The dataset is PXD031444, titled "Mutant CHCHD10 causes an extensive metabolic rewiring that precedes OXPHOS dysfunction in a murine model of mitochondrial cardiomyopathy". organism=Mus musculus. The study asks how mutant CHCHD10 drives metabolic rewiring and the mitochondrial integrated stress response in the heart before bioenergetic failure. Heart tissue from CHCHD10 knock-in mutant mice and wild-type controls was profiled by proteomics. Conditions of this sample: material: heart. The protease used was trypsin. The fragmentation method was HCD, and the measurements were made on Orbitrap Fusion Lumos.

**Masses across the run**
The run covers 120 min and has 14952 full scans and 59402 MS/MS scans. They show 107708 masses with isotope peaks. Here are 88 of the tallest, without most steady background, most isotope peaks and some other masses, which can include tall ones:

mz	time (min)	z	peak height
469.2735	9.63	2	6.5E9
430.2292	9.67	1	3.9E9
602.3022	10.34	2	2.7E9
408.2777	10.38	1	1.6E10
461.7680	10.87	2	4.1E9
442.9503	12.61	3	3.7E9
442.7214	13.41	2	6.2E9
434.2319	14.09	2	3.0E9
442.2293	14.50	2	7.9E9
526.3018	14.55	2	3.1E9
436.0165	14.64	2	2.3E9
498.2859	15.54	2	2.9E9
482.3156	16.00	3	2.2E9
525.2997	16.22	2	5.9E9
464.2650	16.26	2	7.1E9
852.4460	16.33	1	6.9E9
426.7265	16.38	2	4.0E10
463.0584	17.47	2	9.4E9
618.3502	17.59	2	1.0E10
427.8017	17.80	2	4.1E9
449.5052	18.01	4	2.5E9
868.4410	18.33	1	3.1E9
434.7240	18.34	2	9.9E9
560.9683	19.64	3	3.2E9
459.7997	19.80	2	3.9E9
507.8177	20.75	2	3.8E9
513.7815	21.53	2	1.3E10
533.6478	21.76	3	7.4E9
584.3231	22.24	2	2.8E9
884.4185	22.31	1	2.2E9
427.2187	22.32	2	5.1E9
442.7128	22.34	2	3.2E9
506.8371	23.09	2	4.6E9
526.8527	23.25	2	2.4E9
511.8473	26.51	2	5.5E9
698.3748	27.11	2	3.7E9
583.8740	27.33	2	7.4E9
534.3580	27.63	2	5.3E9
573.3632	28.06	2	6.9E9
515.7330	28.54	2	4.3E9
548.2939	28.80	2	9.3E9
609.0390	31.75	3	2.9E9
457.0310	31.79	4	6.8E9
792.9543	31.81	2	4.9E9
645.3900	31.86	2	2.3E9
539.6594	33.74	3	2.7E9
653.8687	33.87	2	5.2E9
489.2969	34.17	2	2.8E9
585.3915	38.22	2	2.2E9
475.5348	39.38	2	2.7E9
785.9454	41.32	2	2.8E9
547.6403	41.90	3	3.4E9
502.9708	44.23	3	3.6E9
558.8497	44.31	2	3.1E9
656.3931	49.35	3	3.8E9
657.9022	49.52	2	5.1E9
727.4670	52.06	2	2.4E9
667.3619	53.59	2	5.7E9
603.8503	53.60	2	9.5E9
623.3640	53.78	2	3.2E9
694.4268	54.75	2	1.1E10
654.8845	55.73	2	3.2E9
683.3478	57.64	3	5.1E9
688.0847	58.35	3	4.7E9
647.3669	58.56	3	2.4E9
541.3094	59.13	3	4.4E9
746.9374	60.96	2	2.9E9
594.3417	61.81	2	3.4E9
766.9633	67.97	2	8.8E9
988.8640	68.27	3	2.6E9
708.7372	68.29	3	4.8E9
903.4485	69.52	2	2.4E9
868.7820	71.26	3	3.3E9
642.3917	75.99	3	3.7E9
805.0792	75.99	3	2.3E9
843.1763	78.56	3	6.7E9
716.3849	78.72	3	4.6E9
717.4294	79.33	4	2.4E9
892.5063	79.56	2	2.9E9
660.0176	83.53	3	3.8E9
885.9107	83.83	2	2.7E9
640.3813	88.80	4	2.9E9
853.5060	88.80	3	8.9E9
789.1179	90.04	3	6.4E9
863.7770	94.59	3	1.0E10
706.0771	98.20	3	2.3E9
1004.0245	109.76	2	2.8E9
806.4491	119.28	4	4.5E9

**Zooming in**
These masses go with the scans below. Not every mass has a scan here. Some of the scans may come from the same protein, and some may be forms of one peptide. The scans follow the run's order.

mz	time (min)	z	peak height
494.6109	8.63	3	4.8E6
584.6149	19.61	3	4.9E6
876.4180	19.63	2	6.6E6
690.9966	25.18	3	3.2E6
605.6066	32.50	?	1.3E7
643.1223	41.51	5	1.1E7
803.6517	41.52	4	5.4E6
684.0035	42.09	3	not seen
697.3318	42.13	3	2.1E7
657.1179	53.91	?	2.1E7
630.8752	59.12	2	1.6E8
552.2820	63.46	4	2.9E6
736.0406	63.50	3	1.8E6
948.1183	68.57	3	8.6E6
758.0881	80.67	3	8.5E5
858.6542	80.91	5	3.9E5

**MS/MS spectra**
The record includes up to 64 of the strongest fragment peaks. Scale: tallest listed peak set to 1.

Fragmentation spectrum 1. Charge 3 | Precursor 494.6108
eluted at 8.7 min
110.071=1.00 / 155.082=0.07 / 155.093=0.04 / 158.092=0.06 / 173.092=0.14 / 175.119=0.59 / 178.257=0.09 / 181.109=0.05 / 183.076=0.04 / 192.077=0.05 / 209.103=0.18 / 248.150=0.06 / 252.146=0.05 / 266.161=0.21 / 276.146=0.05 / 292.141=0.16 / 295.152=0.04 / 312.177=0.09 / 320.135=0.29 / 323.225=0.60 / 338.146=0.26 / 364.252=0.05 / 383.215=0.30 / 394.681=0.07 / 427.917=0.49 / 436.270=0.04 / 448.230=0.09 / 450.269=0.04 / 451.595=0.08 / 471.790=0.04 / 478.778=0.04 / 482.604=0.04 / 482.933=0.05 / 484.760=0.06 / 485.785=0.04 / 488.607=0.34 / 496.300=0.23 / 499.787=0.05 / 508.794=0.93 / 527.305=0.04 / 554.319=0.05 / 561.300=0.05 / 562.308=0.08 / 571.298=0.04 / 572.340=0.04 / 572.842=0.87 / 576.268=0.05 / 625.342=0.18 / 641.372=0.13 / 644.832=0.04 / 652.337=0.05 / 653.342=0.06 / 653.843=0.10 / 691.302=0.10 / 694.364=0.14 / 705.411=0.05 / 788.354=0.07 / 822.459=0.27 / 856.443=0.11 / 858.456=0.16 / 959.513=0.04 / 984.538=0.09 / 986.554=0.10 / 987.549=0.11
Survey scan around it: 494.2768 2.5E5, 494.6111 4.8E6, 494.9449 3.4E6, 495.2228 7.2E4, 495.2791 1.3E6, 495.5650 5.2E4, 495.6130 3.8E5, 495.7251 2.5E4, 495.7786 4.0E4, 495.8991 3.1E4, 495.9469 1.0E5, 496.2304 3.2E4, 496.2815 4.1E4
Peak annotations:
imm(H): 110.071
y1-NH3: 158.092
a2: 173.092
y1: 175.119
internal AH-CO: 181.109
b2-H2O: 183.076
internal AH: 209.103
y2-NH3: 295.152
y2: 312.177
b3-H2O: 320.135
b3: 338.146
y3: 383.215
y8+++: 427.917
y9+++: 451.595
b6-H2O++: 484.760
precursor-H2O+++: 488.607
y4: 496.300
y7++: 572.842
y5: 625.342
y8++: 641.372
y6-H2O: 694.364
Assignment: EAHK[+304.2071]SEIAHR - 0.99
Source protein: Albumin (Alb, P07724)

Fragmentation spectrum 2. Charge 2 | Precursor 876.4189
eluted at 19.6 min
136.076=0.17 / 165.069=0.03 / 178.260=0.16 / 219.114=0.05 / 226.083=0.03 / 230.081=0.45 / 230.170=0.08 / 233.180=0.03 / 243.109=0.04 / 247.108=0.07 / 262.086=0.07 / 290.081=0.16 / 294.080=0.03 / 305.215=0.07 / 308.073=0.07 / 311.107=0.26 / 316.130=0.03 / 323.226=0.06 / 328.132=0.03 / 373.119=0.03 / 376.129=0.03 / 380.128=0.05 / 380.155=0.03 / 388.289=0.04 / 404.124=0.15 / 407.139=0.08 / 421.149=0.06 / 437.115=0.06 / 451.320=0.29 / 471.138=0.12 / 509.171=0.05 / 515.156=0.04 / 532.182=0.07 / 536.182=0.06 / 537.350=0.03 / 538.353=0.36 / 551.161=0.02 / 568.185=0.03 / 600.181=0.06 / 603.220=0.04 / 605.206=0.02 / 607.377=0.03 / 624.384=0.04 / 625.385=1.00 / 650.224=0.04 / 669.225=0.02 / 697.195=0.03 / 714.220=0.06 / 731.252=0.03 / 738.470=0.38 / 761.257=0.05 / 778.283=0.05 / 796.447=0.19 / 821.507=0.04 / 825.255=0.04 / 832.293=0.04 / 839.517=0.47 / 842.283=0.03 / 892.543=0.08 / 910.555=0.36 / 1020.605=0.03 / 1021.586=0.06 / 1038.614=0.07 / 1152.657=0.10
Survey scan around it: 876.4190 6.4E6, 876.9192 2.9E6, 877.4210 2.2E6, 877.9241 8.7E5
Peak annotations:
imm(Y): 136.076
internal NQ: 243.109
b2-CH4SO: 247.108
internal C[+57.0215]E-CO: 262.086
internal C[+57.0215]E: 290.081
intact tag: 305.215
internal M[+15.9949]C[+57.0215]: 308.073
b2: 311.107
internal C[+57.0215]EN: 404.124
b3-CH4SO: 407.139
internal M[+15.9949]C[+57.0215]E: 437.115
y1: 451.320
b3: 471.138
internal C[+57.0215]ENQ: 532.182
b4-CH4SO: 536.182
y2: 538.353
internal M[+15.9949]C[+57.0215]EN: 551.161
b4: 600.181
y3-H2O: 607.377
y3: 625.385
b5-CH4SO: 650.224
b5-NH3: 697.195
b5: 714.220
y4: 738.470
b6-CH4SO: 778.283
y5-H2O: 821.507
b6-NH3: 825.255
y5: 839.517
b6: 842.283
y6-H2O: 892.543
y6: 910.555
y7-H2O: 1020.605
y7-NH3: 1021.586
y7: 1038.614
y8: 1152.657
Assignment: YM[+15.9949]C[+57.0215]ENQATISSK[+304.2071] - 0.99
Source protein: Albumin (Alb, P07724)

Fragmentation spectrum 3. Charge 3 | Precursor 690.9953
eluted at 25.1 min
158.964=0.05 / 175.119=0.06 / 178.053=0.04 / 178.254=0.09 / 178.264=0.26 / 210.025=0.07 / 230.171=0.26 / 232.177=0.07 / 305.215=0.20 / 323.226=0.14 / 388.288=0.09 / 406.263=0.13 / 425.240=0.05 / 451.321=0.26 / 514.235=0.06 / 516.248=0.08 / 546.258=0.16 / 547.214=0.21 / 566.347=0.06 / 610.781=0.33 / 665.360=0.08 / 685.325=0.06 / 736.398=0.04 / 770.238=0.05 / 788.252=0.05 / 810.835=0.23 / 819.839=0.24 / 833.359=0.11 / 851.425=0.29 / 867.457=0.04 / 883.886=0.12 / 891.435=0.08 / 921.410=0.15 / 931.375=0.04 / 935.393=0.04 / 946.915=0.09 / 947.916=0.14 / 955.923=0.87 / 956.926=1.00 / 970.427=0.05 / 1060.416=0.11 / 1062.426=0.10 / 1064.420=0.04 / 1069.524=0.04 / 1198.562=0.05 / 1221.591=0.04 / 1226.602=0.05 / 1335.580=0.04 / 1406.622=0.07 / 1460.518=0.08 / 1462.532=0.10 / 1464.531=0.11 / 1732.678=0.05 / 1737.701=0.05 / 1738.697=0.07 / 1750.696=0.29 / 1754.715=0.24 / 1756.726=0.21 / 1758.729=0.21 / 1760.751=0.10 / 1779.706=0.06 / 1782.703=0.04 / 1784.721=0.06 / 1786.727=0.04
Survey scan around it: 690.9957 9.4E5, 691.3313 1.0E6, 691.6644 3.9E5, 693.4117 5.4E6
Peak annotations:
intact tag: 305.215
b1: 406.263
y1: 451.321
y2: 566.347
y8++: 610.781
b3: 665.360
precursor-NH3+++: 685.325
b4: 736.398
y12++: 833.359
b5: 851.425
y7: 1069.524
y9: 1335.580
y10: 1406.622
Assignment: [+304.2071]-TC[+57.0215]VADESAANC[+57.0215]DK[+304.2071] plus a sodium ion in place of a proton (+21.982 Da), site not determined - 0.90
Source protein: Albumin (Alb, P07724)

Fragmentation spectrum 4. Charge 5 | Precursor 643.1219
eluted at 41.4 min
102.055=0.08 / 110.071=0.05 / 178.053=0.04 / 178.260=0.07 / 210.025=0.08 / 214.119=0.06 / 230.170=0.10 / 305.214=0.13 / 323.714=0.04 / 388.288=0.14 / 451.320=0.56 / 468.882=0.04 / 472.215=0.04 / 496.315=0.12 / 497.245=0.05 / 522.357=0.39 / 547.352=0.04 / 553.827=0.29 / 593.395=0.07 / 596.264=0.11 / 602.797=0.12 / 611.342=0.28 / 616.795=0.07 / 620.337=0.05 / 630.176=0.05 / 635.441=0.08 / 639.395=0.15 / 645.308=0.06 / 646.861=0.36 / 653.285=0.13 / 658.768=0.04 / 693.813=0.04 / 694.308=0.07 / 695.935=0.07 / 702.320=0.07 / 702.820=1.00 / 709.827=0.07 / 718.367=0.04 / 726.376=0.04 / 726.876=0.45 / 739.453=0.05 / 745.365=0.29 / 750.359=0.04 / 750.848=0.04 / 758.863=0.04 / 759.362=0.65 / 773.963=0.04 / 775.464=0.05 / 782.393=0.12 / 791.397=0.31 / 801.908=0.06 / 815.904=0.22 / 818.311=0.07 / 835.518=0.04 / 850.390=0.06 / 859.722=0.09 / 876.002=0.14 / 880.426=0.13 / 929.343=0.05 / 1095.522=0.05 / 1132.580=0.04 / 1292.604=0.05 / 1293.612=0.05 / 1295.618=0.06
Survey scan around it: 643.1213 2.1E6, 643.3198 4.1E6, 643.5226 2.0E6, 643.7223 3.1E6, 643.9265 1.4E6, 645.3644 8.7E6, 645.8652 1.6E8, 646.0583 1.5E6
Peak annotations:
imm(E): 102.055
imm(H): 110.071
b2: 214.119
intact tag: 305.214
b3++: 323.714
y1: 451.320
b9+++: 468.882
internal DRAE: 472.215
y6++: 496.315
y2: 522.357
internal NK[+304.2071]: 547.352
y7++: 553.827
y8++: 611.342
b7++: 616.795
y3: 635.441
b8++: 645.308
y9++: 646.861
b9-H2O++: 693.813
b9-NH3++: 694.308
b9++: 702.820
y10-NH3++: 718.367
y10++: 726.876
b10-H2O++: 750.359
b10-NH3++: 750.848
b10++: 759.362
b4: 775.464
y11-H2O++: 782.393
y11++: 791.397
b11++: 815.904
y5: 835.518
b19+++: 859.722
b12++: 880.426
b6: 1095.522
Assignment: VNK[+304.2071]EC[+57.0215]C[+57.0215]HGDLLEC[+57.0215]ADDRAELAK[+304.2071] - 0.99
Source protein: Albumin (Alb, P07724)

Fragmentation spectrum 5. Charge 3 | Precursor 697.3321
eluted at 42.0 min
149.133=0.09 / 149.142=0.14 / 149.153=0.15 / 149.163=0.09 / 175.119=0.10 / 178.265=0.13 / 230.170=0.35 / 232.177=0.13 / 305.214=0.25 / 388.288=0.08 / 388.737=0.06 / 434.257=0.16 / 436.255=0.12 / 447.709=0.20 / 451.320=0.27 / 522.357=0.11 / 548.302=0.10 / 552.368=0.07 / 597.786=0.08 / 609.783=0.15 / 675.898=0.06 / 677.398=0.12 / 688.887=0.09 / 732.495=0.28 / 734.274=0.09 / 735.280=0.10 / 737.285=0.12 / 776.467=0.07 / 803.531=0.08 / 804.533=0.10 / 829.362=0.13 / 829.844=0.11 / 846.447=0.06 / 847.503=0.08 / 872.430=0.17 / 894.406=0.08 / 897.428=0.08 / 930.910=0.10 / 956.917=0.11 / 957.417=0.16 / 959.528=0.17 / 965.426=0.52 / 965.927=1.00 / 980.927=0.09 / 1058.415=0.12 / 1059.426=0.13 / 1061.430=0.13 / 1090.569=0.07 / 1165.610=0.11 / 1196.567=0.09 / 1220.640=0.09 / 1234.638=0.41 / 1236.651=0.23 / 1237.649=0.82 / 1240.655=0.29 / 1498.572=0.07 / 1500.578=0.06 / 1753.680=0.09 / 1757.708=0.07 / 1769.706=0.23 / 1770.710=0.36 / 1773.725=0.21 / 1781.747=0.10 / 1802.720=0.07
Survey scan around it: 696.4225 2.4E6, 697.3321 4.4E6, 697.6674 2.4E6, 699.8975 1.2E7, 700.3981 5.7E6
Peak annotations:
intact tag: 305.214
b1: 434.257
y1: 451.320
b2: 548.302
y2: 552.368
y4: 872.430
b5: 897.428
Assignment: [+304.2071]-ENYGELADC[+57.0215]C[+57.0215]TK[+304.2071] and a sodium ion in place of a proton (+21.982 Da), position not fixed by the fragments - 0.40; alternatively something unlisted - 0.60
Source protein: Albumin (Alb, P07724), if the peptide is right

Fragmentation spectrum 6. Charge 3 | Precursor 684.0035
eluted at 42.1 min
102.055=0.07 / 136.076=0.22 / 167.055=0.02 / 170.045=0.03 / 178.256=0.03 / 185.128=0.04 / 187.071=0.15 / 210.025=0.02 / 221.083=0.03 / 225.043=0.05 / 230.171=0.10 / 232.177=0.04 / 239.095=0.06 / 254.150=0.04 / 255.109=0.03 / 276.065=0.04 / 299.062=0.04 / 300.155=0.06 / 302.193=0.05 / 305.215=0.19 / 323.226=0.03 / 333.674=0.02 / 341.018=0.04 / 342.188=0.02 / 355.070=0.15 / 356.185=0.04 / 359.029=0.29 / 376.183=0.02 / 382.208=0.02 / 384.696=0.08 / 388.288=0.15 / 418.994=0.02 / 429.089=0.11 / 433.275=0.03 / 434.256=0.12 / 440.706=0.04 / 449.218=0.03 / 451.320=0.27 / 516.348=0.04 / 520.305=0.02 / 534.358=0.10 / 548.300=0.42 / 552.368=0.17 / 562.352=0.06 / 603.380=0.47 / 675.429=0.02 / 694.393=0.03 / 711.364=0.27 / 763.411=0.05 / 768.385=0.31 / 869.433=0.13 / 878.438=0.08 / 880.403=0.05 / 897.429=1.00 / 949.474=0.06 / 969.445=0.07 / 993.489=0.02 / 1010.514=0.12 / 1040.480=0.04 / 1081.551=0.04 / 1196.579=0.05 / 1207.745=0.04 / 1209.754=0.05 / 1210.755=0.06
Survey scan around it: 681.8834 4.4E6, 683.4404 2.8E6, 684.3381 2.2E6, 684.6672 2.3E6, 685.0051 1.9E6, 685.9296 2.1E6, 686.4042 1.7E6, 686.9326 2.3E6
Peak annotations:
imm(E): 102.055
imm(Y): 136.076
internal LA: 185.128
internal GE: 187.071
internal DC[+57.0215]: 276.065
internal GEL: 300.155
intact tag: 305.215
b1: 434.256
y1: 451.320
y2-H2O: 516.348
a2: 520.305
y2: 534.358
b2: 548.300
y3: 694.393
b3: 711.364
b4: 768.385
a5: 869.433
b5-NH3: 880.403
b5: 897.429
y5: 969.445
b6-NH3: 993.489
b6: 1010.514
y6: 1040.480
b7: 1081.551
b8: 1196.579
Assignment: [+304.2071]-ENYGELADC[+57.0215]C[+57.0215]T[-18.0106]K[+304.2071] - 0.80; alternatively [+304.2071]-ENYGELAD[-18.0106]C[+57.0215]C[+57.0215]TK[+304.2071] - 0.05
Same sequence; the site is what is uncertain.
Source protein: Albumin (Alb, P07724)

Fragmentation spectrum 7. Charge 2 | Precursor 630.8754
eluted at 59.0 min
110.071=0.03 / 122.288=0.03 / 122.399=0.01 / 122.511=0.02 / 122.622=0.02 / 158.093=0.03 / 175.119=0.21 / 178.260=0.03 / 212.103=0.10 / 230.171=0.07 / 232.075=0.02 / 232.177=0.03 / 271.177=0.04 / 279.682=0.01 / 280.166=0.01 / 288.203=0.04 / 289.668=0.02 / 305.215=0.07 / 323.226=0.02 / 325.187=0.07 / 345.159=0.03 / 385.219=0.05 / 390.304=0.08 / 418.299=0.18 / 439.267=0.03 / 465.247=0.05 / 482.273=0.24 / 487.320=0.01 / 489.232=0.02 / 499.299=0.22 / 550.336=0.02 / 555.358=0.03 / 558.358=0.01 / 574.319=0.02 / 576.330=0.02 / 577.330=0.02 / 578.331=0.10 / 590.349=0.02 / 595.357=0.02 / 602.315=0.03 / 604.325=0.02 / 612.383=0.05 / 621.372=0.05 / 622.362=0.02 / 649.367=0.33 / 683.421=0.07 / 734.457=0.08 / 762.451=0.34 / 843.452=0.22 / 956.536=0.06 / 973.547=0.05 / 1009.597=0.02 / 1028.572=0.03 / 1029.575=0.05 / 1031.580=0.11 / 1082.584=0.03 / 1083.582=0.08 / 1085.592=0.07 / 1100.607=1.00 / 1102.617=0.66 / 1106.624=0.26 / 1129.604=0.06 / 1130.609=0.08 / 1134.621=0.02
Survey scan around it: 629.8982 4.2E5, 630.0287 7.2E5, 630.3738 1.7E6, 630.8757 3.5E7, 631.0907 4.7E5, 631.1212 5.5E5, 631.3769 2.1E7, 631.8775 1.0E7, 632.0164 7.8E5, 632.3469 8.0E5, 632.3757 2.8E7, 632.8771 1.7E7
Peak annotations:
y1-NH3: 158.093
y1: 175.119
internal PN: 212.103
internal C[+57.0215]A: 232.075
y2-NH3: 271.177
y2: 288.203
intact tag: 305.215
internal IPN: 325.187
internal C[+57.0215]AI: 345.159
y3-NH3: 385.219
a1: 390.304
b1: 418.299
y4-NH3: 482.273
y4: 499.299
a2: 550.336
b2: 578.331
y5-NH3: 595.357
y5: 612.383
a3: 621.372
precursor-NH3++: 622.362
b3: 649.367
y6: 683.421
a4: 734.457
b4: 762.451
y7: 843.452
b6: 973.547
Assignment: [+304.2071]-LC[+57.0215]AIPNLR - 0.99
Source protein: Albumin (Alb, P07724)

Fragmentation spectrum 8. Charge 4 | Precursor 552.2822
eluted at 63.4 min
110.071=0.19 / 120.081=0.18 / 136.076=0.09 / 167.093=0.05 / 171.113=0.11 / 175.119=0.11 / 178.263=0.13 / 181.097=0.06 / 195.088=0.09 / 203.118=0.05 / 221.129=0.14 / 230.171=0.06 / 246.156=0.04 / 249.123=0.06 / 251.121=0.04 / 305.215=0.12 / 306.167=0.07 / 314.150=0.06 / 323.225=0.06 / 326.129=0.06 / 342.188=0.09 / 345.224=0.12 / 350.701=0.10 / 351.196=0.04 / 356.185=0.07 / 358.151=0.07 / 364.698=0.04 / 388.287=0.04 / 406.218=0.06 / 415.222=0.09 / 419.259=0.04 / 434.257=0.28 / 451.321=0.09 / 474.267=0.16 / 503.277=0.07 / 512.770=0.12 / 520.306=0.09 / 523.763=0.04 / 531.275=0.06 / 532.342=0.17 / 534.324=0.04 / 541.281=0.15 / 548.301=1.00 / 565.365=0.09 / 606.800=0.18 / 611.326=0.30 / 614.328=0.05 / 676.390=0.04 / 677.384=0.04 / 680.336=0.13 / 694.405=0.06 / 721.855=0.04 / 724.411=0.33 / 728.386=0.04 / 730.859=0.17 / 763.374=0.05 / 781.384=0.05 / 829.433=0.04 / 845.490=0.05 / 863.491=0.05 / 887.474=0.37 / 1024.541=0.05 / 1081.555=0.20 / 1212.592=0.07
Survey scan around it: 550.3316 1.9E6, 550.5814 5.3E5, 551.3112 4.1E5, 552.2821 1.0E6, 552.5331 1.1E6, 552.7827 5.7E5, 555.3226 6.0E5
Peak annotations:
imm(H): 110.071
imm(F): 120.081
imm(Y): 136.076
internal GH-CO: 167.093
internal VA: 171.113
y1: 175.119
internal GH: 195.088
internal TF-CO: 221.129
y2: 246.156
internal TF: 249.123
intact tag: 305.215
y5++: 306.167
internal MGH: 326.129
y3: 345.224
internal GHY: 358.151
b1: 434.257
y4: 474.267
y8++: 512.770
a2: 520.306
b2-NH3: 531.275
y9++: 541.281
b2: 548.301
y10++: 606.800
y5: 611.326
y11++: 680.336
y12-H2O++: 721.855
y6: 724.411
b4-H2O: 728.386
y12++: 730.859
y13++: 781.384
b5-H2O: 829.433
y7: 887.474
y8: 1024.541
y9: 1081.555
y10: 1212.592
Assignment: [+304.2071]-ENPTTFMGHYLHEVAR - 0.99
Source protein: Albumin (Alb, P07724)

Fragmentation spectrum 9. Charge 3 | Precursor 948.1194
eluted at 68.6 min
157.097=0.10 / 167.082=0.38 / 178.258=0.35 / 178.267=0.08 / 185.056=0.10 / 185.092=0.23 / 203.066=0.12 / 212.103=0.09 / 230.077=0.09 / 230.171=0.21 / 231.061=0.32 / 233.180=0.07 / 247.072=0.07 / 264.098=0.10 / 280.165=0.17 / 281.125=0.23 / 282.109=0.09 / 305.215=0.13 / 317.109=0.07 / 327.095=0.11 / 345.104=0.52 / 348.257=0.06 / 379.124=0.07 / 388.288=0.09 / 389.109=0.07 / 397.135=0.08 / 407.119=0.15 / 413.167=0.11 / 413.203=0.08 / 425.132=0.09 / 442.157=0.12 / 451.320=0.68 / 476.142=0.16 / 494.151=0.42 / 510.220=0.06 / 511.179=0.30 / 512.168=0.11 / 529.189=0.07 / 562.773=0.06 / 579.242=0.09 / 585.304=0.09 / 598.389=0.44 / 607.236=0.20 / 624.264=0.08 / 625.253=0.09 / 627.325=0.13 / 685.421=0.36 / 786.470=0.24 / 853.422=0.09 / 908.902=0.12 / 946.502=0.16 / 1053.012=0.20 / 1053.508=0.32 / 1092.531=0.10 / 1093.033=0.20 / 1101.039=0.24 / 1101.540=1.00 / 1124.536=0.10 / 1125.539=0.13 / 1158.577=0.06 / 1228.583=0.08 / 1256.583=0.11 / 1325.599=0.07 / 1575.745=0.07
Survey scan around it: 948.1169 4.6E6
Peak annotations:
a2: 203.066
b2: 231.061
intact tag: 305.215
a3: 317.109
b3-H2O: 327.095
b3: 345.104
b4-NH3: 425.132
b4: 442.157
y1: 451.320
b5-H2O: 511.179
b5-NH3: 512.168
b5: 529.189
y2: 598.389
b6-H2O: 624.264
b6-NH3: 625.253
internal PPFER: 627.325
y3: 685.421
y4: 786.470
y5: 946.502
y16-NH3++: 1092.531
y16-NH3++ 13C: 1093.033
y16++: 1101.039
Assignment: DDNPSLPPFERPEAEAMC[+57.0215]TSFK[+304.2071] - 0.90
Source protein: Albumin (Alb, P07724)

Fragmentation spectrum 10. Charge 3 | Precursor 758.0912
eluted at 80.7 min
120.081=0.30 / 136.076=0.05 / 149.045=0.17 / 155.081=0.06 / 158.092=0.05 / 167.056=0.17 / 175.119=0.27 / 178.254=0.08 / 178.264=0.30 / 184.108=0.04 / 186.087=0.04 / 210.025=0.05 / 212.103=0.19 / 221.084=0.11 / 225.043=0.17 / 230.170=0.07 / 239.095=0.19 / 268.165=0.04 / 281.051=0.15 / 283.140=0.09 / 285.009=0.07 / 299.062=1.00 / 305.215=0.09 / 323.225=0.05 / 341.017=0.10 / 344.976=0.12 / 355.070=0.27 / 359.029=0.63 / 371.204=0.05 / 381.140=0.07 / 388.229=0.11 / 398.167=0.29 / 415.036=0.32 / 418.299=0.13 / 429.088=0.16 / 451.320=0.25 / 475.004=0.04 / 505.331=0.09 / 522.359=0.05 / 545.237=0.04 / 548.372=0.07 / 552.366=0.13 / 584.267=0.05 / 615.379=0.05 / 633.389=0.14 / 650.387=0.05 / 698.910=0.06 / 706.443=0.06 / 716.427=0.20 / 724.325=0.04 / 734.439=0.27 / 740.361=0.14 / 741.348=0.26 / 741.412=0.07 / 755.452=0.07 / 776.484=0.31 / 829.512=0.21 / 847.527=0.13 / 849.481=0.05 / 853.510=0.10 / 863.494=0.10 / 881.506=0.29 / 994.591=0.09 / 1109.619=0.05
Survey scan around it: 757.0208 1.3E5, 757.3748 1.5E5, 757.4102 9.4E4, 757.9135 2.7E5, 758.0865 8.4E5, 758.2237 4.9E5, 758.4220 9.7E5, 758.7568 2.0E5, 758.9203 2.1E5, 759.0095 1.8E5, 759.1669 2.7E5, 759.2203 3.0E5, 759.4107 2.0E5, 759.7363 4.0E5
Peak annotations:
imm(F): 120.081
internal PNA: 283.140
intact tag: 305.215
internal PNAD: 398.167
b1: 418.299
y1: 451.320
b2: 505.331
internal PNADF: 545.237
y2: 552.366
b3-H2O: 615.379
b3: 633.389
a4: 706.443
b4-H2O: 716.427
b4: 734.439
y4: 776.484
y5-H2O: 829.512
y5: 847.527
a5: 853.510
b5-H2O: 863.494
b5: 881.506
y6: 994.591
y7: 1109.619
Assignment: [+304.2071]-LSQTFPNADFAE[-18.0106]ITK[+304.2071] - 0.85; alternatively something unlisted - 0.15
Source protein: Albumin (Alb, P07724)

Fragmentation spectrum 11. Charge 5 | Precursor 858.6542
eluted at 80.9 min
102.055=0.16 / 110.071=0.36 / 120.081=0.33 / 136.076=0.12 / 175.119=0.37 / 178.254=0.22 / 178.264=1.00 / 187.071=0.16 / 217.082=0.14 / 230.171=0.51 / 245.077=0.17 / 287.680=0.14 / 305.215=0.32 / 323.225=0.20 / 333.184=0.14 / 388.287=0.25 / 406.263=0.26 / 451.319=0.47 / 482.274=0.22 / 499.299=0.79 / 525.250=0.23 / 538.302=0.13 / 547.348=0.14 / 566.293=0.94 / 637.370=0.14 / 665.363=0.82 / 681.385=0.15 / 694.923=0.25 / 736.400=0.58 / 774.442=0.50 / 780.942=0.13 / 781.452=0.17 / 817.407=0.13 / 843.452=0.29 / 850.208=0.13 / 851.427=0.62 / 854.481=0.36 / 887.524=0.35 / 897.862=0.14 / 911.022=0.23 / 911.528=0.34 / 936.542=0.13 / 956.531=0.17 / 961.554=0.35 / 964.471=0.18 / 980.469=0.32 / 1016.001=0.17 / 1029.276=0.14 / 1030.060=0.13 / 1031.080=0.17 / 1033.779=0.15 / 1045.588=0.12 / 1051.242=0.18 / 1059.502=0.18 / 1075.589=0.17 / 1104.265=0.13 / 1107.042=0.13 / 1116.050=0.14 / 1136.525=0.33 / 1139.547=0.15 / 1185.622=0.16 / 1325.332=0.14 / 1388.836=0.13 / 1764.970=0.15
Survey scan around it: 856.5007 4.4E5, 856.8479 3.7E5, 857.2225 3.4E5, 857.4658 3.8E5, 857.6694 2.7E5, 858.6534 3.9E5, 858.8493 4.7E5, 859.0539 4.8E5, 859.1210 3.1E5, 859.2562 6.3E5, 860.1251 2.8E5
Against scan 7, the neutral mass is about 3028.50 Da heavier. Recurring here: that scan's y1, y4 and y7.
Peak annotations:
imm(E): 102.055
imm(H): 110.071
imm(F): 120.081
y1: 175.119
internal AD: 187.071
internal ES: 217.082
internal DE: 245.077
intact tag: 305.215
b1: 406.263
y4-NH3: 482.274
y4: 499.299
a2: 538.302
b2: 566.293
a3: 637.370
b3: 665.363
y9++: 694.923
b4: 736.400
y11++: 780.942
y7: 843.452
b5: 851.427
y12++: 854.481
y18+++: 897.862
y13++: 911.022
y13++ 13C: 911.528
y8: 956.531
y14++: 961.554
b6: 980.469
b13++: 1016.001
y22+++: 1051.242
b14++: 1059.502
b15-H2O++: 1107.042
b15++: 1116.050
y9: 1388.836
Assignment: [+304.2071]-TC[+57.0215]VADESAANC[+57.0215]DK[+304.2071]SLHTLFGDK[+304.2071]LC[+57.0215]AIPNLR - 0.99
Source protein: Albumin (Alb, P07724)

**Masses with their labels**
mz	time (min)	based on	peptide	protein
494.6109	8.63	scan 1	EAHK[+304.2071]SEIAHR	Alb
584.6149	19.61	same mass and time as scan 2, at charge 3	YM[+15.9949]C[+57.0215]ENQATISSK[+304.2071]	Alb
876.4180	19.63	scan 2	YM[+15.9949]C[+57.0215]ENQATISSK[+304.2071]	Alb
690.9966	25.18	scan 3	[+304.2071]-TC[+57.0215]VADESAANC[+57.0215]DK[+304.2071] + a sodium ion in place of a proton (+21.982 Da) (site open)	Alb
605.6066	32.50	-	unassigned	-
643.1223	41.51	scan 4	VNK[+304.2071]EC[+57.0215]C[+57.0215]HGDLLEC[+57.0215]ADDRAELAK[+304.2071]	Alb
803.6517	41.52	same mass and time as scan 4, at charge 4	VNK[+304.2071]EC[+57.0215]C[+57.0215]HGDLLEC[+57.0215]ADDRAELAK[+304.2071]	Alb
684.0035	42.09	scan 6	[+304.2071]-ENYGELADC[+57.0215]C[+57.0215]T[-18.0106]K[+304.2071] (site uncertain)	Alb
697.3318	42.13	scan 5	[+304.2071]-ENYGELADC[+57.0215]C[+57.0215]TK[+304.2071] and a sodium ion in place of a proton (+21.982 Da), position not fixed by the fragments (only a guess)	Alb, if the peptide is right
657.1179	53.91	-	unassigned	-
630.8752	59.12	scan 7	[+304.2071]-LC[+57.0215]AIPNLR	Alb
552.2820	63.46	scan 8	[+304.2071]-ENPTTFMGHYLHEVAR	Alb
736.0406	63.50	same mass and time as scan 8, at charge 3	[+304.2071]-ENPTTFMGHYLHEVAR	Alb
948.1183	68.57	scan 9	DDNPSLPPFERPEAEAMC[+57.0215]TSFK[+304.2071]	Alb
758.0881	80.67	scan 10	[+304.2071]-LSQTFPNADFAE[-18.0106]ITK[+304.2071]	Alb
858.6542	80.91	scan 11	[+304.2071]-TC[+57.0215]VADESAANC[+57.0215]DK[+304.2071]SLHTLFGDK[+304.2071]LC[+57.0215]AIPNLR	Alb

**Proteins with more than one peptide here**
- Scans 1, 2, 3, 4, 6, 7, 8, 9, 10 and 11: 10 peptides of Albumin (Alb, P07724). These scans cover residues 25-34, 76-117, 131-168, 243-257 and 265-298 of its 608 residues. Scan 5 may belong here too.